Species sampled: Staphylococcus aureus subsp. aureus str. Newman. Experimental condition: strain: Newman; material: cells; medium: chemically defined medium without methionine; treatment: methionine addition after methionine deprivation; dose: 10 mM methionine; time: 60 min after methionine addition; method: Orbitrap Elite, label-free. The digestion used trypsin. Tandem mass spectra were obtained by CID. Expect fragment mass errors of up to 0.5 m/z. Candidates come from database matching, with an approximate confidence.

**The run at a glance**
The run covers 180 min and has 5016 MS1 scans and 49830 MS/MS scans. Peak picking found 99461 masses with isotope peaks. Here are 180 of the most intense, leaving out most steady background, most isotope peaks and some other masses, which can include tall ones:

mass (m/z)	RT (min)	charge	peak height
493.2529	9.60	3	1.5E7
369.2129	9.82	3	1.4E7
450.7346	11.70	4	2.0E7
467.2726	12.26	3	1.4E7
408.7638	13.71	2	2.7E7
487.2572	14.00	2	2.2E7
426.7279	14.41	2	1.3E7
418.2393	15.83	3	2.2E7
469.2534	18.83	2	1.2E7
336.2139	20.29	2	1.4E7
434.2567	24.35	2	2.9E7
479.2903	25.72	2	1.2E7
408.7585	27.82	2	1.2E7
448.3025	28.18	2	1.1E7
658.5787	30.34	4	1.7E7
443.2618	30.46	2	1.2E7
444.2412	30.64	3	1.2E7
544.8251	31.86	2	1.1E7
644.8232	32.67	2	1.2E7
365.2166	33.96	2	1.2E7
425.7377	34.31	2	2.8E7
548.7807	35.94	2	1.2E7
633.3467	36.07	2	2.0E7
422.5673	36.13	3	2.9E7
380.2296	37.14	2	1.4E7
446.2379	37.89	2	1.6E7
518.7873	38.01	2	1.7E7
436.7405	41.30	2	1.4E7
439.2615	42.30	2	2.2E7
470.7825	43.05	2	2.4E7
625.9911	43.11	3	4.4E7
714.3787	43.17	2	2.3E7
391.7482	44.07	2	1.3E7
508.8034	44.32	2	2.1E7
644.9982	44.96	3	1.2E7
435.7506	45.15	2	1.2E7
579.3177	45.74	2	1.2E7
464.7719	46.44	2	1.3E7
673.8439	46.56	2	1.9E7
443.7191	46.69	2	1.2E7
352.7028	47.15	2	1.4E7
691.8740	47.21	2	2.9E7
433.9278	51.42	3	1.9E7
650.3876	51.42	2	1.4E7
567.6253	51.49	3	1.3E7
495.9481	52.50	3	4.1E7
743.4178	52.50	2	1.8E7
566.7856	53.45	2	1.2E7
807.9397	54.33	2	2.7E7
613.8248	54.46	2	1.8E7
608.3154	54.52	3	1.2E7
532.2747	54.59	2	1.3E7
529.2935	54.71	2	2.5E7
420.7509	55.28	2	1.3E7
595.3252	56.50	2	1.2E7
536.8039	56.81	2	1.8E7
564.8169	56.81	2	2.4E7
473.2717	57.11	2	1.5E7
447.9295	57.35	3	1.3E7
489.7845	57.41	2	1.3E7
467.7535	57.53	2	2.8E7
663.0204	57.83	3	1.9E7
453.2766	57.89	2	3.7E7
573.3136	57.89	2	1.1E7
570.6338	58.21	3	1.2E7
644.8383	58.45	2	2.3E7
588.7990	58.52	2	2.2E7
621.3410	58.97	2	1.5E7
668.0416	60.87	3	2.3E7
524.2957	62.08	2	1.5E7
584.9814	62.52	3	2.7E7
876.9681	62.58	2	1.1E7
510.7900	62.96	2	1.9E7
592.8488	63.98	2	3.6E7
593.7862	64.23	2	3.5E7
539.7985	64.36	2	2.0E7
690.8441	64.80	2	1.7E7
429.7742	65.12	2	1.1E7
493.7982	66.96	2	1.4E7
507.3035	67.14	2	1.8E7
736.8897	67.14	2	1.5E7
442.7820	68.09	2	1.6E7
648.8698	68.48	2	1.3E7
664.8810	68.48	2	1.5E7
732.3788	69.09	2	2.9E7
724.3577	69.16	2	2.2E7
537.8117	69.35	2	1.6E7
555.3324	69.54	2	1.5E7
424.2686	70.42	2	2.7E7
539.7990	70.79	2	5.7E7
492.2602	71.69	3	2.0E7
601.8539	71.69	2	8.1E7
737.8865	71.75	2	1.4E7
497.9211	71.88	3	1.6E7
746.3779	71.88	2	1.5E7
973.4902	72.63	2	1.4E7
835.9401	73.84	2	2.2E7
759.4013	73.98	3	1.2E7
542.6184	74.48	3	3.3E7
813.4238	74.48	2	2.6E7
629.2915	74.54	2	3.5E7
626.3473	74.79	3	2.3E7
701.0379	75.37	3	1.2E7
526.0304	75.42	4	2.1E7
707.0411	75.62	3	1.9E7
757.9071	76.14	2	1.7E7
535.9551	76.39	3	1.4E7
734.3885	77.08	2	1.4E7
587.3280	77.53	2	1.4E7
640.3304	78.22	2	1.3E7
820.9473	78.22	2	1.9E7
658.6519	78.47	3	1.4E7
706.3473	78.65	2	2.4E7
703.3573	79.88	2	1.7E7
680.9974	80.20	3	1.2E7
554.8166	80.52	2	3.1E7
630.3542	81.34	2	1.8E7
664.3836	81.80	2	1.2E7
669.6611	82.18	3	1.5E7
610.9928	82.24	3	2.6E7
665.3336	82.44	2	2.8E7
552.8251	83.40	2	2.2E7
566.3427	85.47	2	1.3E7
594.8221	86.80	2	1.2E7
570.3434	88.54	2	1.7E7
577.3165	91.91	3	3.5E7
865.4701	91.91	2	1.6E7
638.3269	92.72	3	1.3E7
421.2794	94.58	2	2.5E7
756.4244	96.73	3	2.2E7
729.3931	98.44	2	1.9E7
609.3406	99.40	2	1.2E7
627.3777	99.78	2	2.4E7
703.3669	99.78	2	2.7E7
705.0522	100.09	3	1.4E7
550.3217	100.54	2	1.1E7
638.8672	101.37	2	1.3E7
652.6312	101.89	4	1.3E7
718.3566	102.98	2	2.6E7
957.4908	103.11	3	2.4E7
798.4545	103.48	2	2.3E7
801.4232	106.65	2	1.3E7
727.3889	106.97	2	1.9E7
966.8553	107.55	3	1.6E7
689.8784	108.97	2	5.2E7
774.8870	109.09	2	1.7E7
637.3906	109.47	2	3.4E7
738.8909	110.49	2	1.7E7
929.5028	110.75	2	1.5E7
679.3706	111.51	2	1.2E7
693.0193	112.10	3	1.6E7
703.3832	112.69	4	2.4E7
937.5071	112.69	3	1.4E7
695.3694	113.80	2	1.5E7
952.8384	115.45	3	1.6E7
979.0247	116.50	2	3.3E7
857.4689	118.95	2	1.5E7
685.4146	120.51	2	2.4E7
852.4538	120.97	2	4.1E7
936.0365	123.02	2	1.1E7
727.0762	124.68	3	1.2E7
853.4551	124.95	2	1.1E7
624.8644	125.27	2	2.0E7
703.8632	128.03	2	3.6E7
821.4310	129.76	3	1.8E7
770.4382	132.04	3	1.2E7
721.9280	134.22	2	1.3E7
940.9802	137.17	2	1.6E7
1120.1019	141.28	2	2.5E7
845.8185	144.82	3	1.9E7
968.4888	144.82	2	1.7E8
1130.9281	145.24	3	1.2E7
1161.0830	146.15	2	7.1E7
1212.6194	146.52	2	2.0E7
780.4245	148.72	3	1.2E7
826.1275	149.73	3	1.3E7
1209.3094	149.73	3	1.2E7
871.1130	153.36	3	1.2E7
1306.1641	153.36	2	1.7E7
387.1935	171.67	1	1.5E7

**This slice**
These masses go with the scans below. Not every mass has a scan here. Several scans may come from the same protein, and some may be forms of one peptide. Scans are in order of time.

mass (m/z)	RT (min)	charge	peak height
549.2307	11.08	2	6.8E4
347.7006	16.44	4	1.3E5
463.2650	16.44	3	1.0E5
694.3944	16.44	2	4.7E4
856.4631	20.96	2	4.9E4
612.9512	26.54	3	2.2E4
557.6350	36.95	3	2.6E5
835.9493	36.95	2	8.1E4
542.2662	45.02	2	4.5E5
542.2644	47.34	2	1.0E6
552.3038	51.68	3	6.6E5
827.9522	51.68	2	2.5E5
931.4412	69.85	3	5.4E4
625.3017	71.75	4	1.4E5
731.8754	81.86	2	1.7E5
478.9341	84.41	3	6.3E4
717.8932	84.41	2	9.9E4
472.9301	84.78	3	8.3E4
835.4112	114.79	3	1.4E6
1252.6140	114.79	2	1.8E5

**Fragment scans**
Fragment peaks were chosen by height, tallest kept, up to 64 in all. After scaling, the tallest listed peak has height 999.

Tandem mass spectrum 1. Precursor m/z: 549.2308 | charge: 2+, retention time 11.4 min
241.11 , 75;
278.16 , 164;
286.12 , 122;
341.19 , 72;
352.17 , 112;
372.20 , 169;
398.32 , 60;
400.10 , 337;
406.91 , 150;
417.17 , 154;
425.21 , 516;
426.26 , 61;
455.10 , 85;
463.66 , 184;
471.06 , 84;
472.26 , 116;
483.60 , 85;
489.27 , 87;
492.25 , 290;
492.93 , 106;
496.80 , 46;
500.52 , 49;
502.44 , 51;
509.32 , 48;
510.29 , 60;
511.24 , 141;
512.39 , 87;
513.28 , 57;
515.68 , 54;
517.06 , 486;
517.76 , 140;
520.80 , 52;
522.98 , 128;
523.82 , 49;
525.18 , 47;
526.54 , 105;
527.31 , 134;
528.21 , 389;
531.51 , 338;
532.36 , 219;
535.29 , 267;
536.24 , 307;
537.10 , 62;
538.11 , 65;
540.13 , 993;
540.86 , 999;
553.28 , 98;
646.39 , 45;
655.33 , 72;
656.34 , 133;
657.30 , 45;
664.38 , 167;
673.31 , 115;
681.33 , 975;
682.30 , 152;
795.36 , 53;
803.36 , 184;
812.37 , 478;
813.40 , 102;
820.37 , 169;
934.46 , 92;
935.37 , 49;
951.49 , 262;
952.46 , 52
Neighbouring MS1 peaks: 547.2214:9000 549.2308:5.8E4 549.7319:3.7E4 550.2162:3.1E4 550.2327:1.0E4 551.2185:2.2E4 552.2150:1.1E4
Peptide call: GGGNMQQM[+15.9949]MK 95%
Protein: Nucleoid-associated protein NWMN_0443 (NWMN_0443, A6QED3)
Ions assigned: 540.13 prec-H2O++, 681.33 y5, 425.21 y3, 812.37 y6, 528.21 b6-NH3, 400.10 b5-NH3, 536.24 y4-NH3, 492.25 y8++, 535.29 y4-H2O, 951.49 b9, 463.66 y7++, 803.36 b8-NH3, 820.37 b8, 278.16 y2, 417.17 b5, 682.30 y5 iso1, 406.91 y6++, 527.31 b6-H2O, 656.34 b7-NH3, 286.12 b4, 673.31 b7, 813.40 y6 iso1, 553.28 y4, 341.19 y5++, 655.33 b7-H2O, 537.10 y4-NH3 iso1, 426.26 y3 iso1, 795.36 y6-NH3, 952.46 b9 iso1, 520.80 y9++, 657.30 b7-NH3 iso1

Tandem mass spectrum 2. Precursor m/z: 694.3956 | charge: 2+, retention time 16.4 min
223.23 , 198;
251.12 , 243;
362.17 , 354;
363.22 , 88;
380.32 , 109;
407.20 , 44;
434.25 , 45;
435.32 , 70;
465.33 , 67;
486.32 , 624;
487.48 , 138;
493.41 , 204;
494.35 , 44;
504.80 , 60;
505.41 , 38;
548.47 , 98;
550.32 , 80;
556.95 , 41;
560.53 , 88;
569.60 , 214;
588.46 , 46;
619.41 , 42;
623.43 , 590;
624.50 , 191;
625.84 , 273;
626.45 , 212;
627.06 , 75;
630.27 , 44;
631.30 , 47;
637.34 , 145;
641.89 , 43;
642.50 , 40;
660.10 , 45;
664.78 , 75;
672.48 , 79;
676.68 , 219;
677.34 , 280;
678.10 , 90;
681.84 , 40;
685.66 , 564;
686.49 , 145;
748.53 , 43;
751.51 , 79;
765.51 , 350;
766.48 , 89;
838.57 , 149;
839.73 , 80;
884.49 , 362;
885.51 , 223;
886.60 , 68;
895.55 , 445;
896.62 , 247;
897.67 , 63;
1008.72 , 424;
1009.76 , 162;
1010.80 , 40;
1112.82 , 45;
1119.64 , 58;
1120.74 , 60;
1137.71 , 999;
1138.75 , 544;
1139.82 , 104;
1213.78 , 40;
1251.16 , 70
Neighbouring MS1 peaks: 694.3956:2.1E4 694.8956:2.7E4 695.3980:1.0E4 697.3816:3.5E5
Peptide call: HIEIGSKHPLTR 99%
Protein: Phenylalanine--tRNA ligase alpha subunit (pheS, A6QG39)
Ions assigned: 1137.71 y10, 486.32 y4, 623.43 y5, 685.66 prec-H2O++, 1138.75 y10 iso1, 895.55 y8, 1008.72 y9, 884.49 b8-H2O, 362.17 b3-H2O, 765.51 b7, 625.84 y11++, 896.62 y8 iso1, 251.12 b2, 569.60 y10++, 493.41 b4, 223.23 a2, 624.50 y5 iso1, 1009.76 y9 iso1, 838.57 y7, 637.34 b6, 487.48 y4 iso1, 380.32 b3, 766.48 b7 iso1, 363.22 b3-H2O iso1, 560.53 y10-H2O++, 839.73 y7 iso1, 550.32 b5, 751.51 y6, 465.33 a4, 504.80 y9++, 1120.74 y10-NH3, 1119.64 y10-H2O, 1112.82 b10, 494.35 b4 iso1, 748.53 b7-NH3, 619.41 b6-H2O, 1213.78 b11

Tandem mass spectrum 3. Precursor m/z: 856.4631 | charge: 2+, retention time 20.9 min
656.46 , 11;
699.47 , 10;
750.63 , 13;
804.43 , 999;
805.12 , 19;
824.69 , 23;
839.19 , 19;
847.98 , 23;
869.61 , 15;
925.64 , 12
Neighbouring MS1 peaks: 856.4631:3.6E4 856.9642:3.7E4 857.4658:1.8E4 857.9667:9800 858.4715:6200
Peptide call: IVGTAGGGMVAVTVTGH[+57.0215]K 25%; else [+57.0215]-IVGTAGGGMVAVTVTGHK 5%
The site of the modification is ambiguous.
Protein: Nucleoid-associated protein NWMN_0443 (NWMN_0443, A6QED3), if the peptide is right
Ions assigned under the best match: none

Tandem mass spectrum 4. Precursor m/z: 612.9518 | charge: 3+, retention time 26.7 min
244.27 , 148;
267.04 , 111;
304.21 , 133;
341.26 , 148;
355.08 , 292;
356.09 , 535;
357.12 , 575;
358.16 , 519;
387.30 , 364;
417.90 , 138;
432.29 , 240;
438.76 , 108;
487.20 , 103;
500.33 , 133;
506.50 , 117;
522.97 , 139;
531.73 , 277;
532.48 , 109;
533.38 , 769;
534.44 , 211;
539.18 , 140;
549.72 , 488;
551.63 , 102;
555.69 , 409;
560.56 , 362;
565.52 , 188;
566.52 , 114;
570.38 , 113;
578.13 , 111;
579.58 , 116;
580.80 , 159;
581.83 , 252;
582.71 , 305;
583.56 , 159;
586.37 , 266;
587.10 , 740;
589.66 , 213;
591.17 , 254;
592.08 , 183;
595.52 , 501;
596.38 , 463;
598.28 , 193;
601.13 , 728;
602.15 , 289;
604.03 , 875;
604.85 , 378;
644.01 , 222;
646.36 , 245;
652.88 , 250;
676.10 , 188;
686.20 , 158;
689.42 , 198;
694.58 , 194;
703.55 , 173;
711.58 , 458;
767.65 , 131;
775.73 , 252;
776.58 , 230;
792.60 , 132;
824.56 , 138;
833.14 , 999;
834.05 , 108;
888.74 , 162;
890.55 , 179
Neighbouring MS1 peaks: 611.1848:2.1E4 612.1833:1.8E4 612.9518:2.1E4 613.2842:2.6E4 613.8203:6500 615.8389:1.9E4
Peptide call: ATNEAM[+15.9949]NKADELTQER 99%
Protein: Nucleoid-associated protein NWMN_0443 (NWMN_0443, A6QED3)
Ions assigned: 833.14 y14++, 533.38 y4, 711.58 y12++, 555.69 y14+++, 531.73 b10++, 652.88 b12++, 646.36 y5, 432.29 y3, 534.44 y4 iso1, 676.10 y11++, 890.55 y7, 703.55 b13++, 304.21 y2, 438.76 b8++, 487.20 b5

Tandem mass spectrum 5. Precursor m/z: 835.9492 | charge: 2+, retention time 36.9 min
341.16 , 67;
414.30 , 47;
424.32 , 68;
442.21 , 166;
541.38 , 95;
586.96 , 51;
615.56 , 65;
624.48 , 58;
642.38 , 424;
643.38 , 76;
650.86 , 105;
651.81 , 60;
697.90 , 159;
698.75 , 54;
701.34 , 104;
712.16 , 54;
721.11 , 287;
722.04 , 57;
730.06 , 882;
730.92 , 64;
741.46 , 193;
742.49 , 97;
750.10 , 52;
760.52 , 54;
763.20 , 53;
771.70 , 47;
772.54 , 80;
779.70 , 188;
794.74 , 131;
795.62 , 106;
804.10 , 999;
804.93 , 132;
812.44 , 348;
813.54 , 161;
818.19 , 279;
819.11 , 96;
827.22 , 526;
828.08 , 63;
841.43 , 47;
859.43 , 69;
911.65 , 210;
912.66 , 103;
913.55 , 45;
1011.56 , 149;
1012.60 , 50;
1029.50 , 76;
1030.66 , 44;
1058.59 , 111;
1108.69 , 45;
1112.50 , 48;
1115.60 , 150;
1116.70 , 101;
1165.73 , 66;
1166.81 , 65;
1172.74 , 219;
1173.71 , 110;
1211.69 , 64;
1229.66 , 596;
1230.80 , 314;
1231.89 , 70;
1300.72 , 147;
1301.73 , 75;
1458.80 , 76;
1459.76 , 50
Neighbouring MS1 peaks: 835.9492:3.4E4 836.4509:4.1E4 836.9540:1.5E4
Peptide call: IVGTAGGGM[+15.9949]VAVTVTGHK 99%
Protein: Nucleoid-associated protein NWMN_0443 (NWMN_0443, A6QED3)
Ions assigned: 730.06 y16++, 1229.66 y13, 827.22 prec-H2O++, 642.38 y6, 812.44 y8, 1230.80 y13 iso1, 721.11 y16-H2O++, 1172.74 y12, 911.65 y9, 741.46 y7, 779.70 y17++, 442.21 y4 or b5, 813.54 y8 iso1, 1115.60 y11, 1011.56 b12-H2O, 1300.72 y14, 1058.59 y10, 1173.71 y12 iso1, 650.86 y14++, 701.34 y15++, 912.66 y9 iso1, 1116.70 y11 iso1, 742.49 y7 iso1, 541.38 y5, 1458.80 y16, 1029.50 b12, 643.38 y6 iso1, 1301.73 y14 iso1, 859.43 b10, 341.16 y3, 624.48 y6-H2O, 760.52 b9, 586.96 y12++, 1459.76 y16 iso1, 1012.60 b12-H2O iso1, 841.43 b10-H2O, 414.30 a5, 1030.66 b12 iso1

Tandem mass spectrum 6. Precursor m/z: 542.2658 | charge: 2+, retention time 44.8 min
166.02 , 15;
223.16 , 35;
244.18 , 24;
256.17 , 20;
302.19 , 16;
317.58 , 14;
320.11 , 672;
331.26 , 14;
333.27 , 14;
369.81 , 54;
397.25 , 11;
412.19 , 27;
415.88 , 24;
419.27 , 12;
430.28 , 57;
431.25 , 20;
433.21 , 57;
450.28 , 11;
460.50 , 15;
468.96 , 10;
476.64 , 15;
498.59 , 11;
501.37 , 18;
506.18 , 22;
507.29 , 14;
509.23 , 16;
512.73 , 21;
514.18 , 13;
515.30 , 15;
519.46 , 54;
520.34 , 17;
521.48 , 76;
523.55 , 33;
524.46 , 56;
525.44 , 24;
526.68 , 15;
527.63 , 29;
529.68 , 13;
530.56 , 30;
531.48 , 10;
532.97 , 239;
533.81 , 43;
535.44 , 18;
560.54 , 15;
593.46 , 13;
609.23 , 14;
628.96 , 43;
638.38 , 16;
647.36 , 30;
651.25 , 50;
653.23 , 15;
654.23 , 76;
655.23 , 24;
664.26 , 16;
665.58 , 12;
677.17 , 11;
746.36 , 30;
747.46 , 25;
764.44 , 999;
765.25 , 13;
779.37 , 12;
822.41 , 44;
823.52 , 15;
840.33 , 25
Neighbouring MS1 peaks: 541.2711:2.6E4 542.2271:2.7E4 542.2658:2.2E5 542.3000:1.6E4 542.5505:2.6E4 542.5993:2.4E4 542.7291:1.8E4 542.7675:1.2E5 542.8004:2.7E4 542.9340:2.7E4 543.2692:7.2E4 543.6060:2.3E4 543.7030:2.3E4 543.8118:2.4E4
Peptide call: HTQGLNIPGM[+15.9949] 90%
Protein: Nucleoid-associated protein NWMN_0443 (NWMN_0443, A6QED3)
Ions assigned: 764.44 b7, 320.11 y3, 532.97 prec-H2O++, 433.21 y4, 651.25 b6, 223.16 y2, 746.36 b7-H2O, 765.25 b7 iso1

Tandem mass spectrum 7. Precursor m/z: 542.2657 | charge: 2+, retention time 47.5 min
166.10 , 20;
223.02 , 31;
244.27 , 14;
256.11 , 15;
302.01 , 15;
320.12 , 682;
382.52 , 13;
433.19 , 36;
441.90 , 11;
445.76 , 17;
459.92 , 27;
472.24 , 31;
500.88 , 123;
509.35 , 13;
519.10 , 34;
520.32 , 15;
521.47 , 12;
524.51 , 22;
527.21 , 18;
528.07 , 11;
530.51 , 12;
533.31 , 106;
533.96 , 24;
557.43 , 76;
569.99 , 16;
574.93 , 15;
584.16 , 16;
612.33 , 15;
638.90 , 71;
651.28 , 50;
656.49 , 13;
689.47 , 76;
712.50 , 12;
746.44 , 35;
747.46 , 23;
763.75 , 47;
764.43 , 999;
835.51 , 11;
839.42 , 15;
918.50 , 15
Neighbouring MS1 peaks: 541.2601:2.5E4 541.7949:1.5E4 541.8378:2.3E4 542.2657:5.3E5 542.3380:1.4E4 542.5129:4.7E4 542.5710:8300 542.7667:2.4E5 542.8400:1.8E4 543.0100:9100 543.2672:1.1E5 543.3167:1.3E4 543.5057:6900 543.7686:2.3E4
The same precursor as scan 6, but 3 min later. Recurring here: that scan's b6, b7, y2, y3 and y4.
Peptide call: HTQGLNIPGM[+15.9949] 90%
Protein: Nucleoid-associated protein NWMN_0443 (NWMN_0443, A6QED3)
Ions assigned: 764.43 b7, 320.12 y3, 533.31 prec-H2O++, 651.28 b6, 433.19 y4, 746.44 b7-H2O, 223.02 y2, 459.92 b9++, 166.10 y1, 918.50 b9

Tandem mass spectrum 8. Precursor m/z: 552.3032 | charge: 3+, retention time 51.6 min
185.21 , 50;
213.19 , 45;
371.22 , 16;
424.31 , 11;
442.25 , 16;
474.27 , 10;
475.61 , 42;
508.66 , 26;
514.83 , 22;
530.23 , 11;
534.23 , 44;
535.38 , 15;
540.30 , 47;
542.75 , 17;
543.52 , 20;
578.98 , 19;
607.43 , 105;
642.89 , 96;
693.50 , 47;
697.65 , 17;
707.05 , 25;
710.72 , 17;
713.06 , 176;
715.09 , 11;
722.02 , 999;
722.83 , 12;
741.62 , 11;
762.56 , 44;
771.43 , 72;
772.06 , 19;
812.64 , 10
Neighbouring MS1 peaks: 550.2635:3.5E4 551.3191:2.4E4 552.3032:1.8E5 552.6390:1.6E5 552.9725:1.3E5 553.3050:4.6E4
Against scan 5, the neutral mass is about 16.00 Da lighter. Moved by the same mass, divided by the ion's charge: scan 5's y14++ to 642.89, y15++ to 693.50, y16++ to 722.02, y17++ to 771.43.
Peptide call: IVGTAGGGMVAVTVTGHK 90%
Protein: Nucleoid-associated protein NWMN_0443 (NWMN_0443, A6QED3)
Ions assigned: 722.02 y16++, 713.06 y16-H2O++, 607.43 y13++ or b14++, 642.89 y14++, 771.43 y17++, 185.21 a2, 693.50 y15++, 213.19 b2, 762.56 y17-H2O++, 514.83 y17+++

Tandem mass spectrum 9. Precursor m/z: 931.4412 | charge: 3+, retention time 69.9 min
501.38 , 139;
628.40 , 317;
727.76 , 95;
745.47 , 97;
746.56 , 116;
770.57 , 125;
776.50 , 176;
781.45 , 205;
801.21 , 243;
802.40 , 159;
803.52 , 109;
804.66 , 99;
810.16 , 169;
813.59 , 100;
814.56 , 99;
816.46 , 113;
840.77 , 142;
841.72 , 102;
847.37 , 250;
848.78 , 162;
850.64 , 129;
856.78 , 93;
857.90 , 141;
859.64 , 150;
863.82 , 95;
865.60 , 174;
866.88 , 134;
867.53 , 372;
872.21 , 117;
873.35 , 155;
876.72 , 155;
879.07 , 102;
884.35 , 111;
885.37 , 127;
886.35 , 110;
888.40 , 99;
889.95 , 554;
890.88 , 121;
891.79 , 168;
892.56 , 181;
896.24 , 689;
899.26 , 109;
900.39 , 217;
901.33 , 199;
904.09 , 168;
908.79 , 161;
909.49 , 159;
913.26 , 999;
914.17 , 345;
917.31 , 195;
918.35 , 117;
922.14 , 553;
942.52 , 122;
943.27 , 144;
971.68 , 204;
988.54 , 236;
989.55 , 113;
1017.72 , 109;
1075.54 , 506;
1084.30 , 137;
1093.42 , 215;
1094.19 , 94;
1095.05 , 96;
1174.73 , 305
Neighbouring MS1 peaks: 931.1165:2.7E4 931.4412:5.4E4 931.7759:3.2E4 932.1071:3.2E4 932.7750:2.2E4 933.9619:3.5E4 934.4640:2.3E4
Peptide call: SEQQTM[+15.9949]SELKQQALVDINEANDER 90%
Protein: Phenylalanine--tRNA ligase alpha subunit (pheS, A6QG39)
Ions assigned: 1075.54 y9, 1174.73 y10, 847.37 y7, 917.31 b16++, 810.16 b14++, 859.64 b15++ or y22+++, 942.52 y8-H2O, 872.21 y15++, 1095.05 b19++

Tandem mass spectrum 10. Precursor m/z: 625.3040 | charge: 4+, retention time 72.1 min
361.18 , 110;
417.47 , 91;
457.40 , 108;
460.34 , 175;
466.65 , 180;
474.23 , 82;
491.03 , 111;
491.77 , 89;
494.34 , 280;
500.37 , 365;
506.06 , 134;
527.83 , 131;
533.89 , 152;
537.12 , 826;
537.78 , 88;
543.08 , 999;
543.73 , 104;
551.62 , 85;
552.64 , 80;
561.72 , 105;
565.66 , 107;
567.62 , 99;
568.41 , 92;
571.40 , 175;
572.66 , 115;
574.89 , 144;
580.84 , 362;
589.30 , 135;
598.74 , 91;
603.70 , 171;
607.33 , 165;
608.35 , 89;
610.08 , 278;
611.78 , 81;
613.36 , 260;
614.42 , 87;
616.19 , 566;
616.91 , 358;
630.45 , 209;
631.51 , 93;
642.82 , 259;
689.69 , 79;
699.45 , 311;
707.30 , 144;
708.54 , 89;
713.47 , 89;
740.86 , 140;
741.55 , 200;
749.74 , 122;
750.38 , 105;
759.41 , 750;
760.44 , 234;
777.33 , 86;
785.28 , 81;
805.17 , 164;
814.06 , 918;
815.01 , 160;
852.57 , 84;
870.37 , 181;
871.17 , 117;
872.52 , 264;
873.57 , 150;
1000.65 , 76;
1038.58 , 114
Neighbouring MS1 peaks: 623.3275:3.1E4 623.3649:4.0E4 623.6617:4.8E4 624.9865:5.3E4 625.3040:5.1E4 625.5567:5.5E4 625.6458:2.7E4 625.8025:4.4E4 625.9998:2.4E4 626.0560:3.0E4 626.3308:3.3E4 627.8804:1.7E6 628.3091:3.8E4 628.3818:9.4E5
Peptide call: RDSDDATHSHQFTQIEGLVVDK 99%
Protein: Phenylalanine--tRNA ligase alpha subunit (pheS, A6QG39)
Ions assigned: 543.08 b14+++, 814.06 b14++, 759.41 y7, 500.37 b13+++, 580.84 b15+++, 616.91 b11-H2O++, 699.45 b12++, 872.52 y8, 760.44 y7 iso1, 630.45 y6, 870.37 b15++ or a8, 460.34 y4, 873.57 y8 iso1, 589.30 b5, 361.18 y3, 561.72 b10++, 631.51 y6 iso1, 474.23 b4, 1000.65 y9

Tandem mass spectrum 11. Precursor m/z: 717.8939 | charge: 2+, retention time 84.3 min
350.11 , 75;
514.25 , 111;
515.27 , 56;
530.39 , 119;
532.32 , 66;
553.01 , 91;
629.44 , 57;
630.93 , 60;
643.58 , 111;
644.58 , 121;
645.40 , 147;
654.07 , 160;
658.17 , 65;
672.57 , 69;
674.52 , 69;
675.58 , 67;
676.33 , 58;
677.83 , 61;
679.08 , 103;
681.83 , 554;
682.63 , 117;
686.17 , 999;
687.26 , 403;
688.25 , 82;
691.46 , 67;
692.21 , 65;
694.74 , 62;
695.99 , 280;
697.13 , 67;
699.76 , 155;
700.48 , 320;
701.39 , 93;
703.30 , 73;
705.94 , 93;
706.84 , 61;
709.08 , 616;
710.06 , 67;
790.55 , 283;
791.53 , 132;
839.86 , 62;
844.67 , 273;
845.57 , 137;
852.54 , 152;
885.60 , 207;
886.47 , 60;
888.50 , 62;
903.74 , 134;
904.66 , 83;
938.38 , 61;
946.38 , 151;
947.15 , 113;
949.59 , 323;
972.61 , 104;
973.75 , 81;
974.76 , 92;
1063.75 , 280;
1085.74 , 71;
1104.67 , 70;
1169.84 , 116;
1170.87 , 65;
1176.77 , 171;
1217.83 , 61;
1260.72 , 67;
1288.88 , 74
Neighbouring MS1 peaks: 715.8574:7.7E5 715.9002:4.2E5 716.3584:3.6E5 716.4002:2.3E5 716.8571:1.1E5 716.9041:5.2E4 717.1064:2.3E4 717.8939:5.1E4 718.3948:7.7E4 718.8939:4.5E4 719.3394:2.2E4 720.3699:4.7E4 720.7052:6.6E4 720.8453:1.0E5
Peptide call: M[+15.9949]SDLKGTLELLAK 90%
Protein: Phenylalanine--tRNA ligase alpha subunit (pheS, A6QG39)
Ions assigned: 686.17 y6, 709.08 prec-H2O++, 687.26 y6 iso1, 844.67 y8, 845.57 y8 iso1, 644.58 y12++, 972.61 y9, 553.01 b10++, 973.75 y9 iso1, 350.11 b3, 1288.88 b12, 1085.74 y10, 1104.67 b10, 1260.72 a12, 1217.83 b11

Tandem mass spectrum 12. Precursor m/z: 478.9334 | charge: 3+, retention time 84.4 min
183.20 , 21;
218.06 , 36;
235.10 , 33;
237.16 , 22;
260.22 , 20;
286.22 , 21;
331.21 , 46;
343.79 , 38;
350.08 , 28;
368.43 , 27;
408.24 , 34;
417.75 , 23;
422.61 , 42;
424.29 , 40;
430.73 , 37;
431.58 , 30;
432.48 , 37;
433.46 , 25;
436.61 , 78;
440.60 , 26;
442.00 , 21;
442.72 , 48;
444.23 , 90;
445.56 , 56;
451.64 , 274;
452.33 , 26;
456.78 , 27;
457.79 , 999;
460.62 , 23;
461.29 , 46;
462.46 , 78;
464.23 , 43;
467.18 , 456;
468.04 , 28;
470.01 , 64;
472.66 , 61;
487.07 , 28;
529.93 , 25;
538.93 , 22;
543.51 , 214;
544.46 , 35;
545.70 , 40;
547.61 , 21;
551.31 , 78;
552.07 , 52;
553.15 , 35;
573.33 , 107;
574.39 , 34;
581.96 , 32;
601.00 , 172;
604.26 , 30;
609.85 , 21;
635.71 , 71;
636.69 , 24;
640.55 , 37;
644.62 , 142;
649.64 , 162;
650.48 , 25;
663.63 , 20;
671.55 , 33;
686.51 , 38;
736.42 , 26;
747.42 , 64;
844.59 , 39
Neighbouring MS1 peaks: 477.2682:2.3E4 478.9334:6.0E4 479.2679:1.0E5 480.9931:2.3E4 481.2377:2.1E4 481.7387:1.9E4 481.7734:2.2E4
The same neutral mass as scan 11, at another charge and at about the same time. Shared peaks include that scan's b3, y6, y8 and y12++.
Peptide call: M[+15.9949]SDLKGTLELLAK 99%
Protein: Phenylalanine--tRNA ligase alpha subunit (pheS, A6QG39)
Ions assigned: 543.51 y10++, 601.00 y11++, 644.62 y12++, 573.33 y5, 444.23 y4, 331.21 y3, 844.59 y8, 686.51 y6, 574.39 y5 iso1, 235.10 b2, 350.08 b3

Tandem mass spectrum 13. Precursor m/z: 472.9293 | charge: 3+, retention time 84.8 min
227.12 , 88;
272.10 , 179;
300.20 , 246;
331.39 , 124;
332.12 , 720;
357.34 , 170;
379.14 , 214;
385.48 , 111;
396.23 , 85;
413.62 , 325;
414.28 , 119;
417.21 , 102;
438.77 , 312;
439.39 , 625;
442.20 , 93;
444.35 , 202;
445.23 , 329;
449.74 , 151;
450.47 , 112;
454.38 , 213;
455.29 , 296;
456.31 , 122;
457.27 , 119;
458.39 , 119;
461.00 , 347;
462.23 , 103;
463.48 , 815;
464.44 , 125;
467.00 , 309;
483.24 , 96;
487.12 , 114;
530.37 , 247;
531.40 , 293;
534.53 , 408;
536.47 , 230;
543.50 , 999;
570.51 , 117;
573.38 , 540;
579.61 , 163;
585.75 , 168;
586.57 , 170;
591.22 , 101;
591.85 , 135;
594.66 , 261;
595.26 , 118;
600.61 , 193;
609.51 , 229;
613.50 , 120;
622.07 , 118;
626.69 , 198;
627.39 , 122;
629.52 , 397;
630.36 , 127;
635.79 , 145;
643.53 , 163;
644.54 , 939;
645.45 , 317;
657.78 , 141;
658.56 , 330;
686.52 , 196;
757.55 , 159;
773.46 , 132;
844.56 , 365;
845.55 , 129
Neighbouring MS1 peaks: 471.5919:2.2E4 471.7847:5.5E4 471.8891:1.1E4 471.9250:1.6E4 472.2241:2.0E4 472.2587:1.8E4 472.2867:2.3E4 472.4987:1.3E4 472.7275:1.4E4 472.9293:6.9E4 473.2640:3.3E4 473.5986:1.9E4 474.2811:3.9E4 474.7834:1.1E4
Compared with scan 12, this peptide measures about 18.01 Da lighter. Recurring here: scan 12's y3, y4, y5 and y6. Moved by the same mass, divided by the ion's charge: scan 12's y10++ to 534.53.
Peptide call: M[+15.9949]SDLKGT[-18.0106]LELLAK 80%; else M[+15.9949]SD[-18.0106]LKGTLELLAK 5%
The site of the modification is ambiguous.
Protein: Phenylalanine--tRNA ligase alpha subunit (pheS, A6QG39)
Ions assigned under the best match: 463.48 b4, 573.38 y5, 534.53 y10++, 844.56 b8, 467.00 prec-H2O+++, 444.35 y4, 686.52 y6, 600.61 b11++, 635.79 y12++ or b12++, 845.55 b8 iso1, 464.44 b4 iso1, 331.39 y3, 385.48 y7++

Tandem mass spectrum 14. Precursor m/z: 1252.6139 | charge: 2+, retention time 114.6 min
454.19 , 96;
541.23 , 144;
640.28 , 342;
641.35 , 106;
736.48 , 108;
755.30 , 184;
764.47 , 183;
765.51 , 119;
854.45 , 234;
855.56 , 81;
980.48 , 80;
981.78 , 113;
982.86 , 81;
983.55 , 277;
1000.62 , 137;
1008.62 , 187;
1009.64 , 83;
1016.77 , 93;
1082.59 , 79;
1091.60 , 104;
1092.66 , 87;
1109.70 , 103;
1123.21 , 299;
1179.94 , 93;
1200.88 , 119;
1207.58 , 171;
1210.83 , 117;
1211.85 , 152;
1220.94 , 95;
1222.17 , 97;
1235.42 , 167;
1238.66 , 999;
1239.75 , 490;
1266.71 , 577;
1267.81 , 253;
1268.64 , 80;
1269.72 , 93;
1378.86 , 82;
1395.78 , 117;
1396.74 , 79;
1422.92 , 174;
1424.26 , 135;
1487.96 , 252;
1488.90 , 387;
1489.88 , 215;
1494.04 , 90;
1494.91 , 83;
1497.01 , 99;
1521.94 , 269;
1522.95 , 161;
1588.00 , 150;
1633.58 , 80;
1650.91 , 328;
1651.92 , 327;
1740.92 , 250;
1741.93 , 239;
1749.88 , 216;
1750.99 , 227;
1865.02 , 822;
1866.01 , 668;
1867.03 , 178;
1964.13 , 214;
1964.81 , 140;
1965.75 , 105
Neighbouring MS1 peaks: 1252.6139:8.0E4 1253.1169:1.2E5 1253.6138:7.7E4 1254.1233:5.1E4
Peptide call: LRPSYFPFTEPSVEVDVSC[+57.0215]FK 99%
Protein: Phenylalanine--tRNA ligase alpha subunit (pheS, A6QG39)
Ions assigned: 1238.66 b10, 1865.02 b16, 1866.01 b16 iso1, 1266.71 y11, 1239.75 b10 iso1, 640.28 y5, 1650.91 b14, 1651.92 b14 iso1, 983.55 y8, 1521.94 b13, 1267.81 y11 iso1, 1740.92 y15, 1741.93 y15 iso1, 854.45 y7, 1750.99 b15 iso1, 1749.88 b15, 1964.13 b17, 1008.62 b8, 755.30 y6, 764.47 b6, 1422.92 b12, 1522.95 b13 iso1, 541.23 y4, 1395.78 y12, 736.48 a6, 641.35 y5 iso1, 1091.60 b9-H2O, 1109.70 b9, 454.19 y3 or b4, 1009.64 b8 iso1, 855.56 y7 iso1, 980.48 a8, 1082.59 y9, 1396.74 y12 iso1

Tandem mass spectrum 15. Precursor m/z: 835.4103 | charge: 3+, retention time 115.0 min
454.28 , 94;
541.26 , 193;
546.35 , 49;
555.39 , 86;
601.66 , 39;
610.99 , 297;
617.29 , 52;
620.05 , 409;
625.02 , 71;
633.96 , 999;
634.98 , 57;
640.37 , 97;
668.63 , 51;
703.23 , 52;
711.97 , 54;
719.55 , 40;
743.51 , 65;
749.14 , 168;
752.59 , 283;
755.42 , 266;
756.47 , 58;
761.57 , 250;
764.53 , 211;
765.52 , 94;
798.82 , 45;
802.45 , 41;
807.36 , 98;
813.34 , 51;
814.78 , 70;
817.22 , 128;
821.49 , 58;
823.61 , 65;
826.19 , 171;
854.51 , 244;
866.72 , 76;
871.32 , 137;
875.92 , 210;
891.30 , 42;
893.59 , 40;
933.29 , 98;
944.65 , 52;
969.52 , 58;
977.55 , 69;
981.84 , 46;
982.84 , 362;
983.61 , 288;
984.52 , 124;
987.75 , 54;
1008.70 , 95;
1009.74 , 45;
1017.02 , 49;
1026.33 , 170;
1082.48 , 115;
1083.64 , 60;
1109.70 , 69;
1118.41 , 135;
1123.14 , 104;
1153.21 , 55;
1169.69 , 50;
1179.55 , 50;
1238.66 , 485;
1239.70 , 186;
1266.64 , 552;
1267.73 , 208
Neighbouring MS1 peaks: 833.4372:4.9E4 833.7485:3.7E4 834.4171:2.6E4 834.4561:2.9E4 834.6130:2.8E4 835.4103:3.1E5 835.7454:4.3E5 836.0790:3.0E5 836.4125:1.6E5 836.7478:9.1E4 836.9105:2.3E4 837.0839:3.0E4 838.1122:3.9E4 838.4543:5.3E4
Same neutral mass as scan 14, at another charge and at about the same time. Recurring here: that scan's b9, b10, y4, y5, y6, y7, y9 and y11.
Peptide call: LRPSYFPFTEPSVEVDVSC[+57.0215]FK 99%
Protein: Phenylalanine--tRNA ligase alpha subunit (pheS, A6QG39)
Ions assigned: 633.96 y11++, 1266.64 y11, 1238.66 b10, 620.05 b10++, 982.84 b17++, 610.99 b10-H2O++, 752.59 b13-H2O++, 755.42 y6, 761.57 b13++, 854.51 y7, 764.53 b6, 875.92 b15++, 1267.73 y11 iso1, 541.26 y4, 1239.70 b10 iso1, 826.19 b14++, 1026.33 y17++ or b18++, 749.14 y13++, 871.32 y15++, 1118.41 y19++, 1082.48 y9, 933.29 b16++, 640.37 y5, 1008.70 b8, 765.52 b6 iso1, 454.28 y3, 555.39 b9++, 1109.70 b9, 1083.64 y9 iso1, 756.47 y6 iso1, 711.97 b12++, 617.29 b5, 944.65 y16++, 668.63 b11++, 1169.69 y10, 1179.55 b20++, 1009.74 b8 iso1

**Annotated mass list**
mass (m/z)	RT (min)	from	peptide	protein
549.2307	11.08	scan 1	GGGNMQQM[+15.9949]MK	NWMN_0443
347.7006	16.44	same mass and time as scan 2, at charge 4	HIEIGSKHPLTR	pheS
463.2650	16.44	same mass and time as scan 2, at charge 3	HIEIGSKHPLTR	pheS
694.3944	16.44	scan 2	HIEIGSKHPLTR	pheS
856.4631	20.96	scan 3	IVGTAGGGMVAVTVTGH[+57.0215]K (only a guess)	NWMN_0443, if the peptide is right
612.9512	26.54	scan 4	ATNEAM[+15.9949]NKADELTQER	NWMN_0443
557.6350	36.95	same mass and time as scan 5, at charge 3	IVGTAGGGM[+15.9949]VAVTVTGHK	NWMN_0443
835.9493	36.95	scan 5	IVGTAGGGM[+15.9949]VAVTVTGHK	NWMN_0443
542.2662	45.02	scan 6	HTQGLNIPGM[+15.9949]	NWMN_0443
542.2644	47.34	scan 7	HTQGLNIPGM[+15.9949]	NWMN_0443
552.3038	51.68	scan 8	IVGTAGGGMVAVTVTGHK	NWMN_0443
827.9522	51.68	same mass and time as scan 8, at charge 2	IVGTAGGGMVAVTVTGHK	NWMN_0443
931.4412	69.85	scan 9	SEQQTM[+15.9949]SELKQQALVDINEANDER	pheS
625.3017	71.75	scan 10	RDSDDATHSHQFTQIEGLVVDK	pheS
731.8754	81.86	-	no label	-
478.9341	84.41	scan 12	M[+15.9949]SDLKGTLELLAK	pheS
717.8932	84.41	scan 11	M[+15.9949]SDLKGTLELLAK	pheS
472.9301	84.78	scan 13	M[+15.9949]SDLKGT[-18.0106]LELLAK (site uncertain)	pheS
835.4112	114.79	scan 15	LRPSYFPFTEPSVEVDVSC[+57.0215]FK	pheS
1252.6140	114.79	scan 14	LRPSYFPFTEPSVEVDVSC[+57.0215]FK	pheS

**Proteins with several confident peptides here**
- Scans 1, 4, 5, 6, 7 and 8: 4 peptides of Nucleoid-associated protein NWMN_0443 (NWMN_0443, A6QED3). These scans cover residues 3-12, 33-50, 77-92 and 96-105 of its 105 residues. Scan 3 may belong here too.
- Scans 2, 9, 10, 11, 12, 13, 14 and 15: 5 peptides of Phenylalanine--tRNA ligase alpha subunit (pheS, A6QG39). These scans cover residues 2-25, 103-114, 201-222, 226-238 and 249-269 of its 352 residues.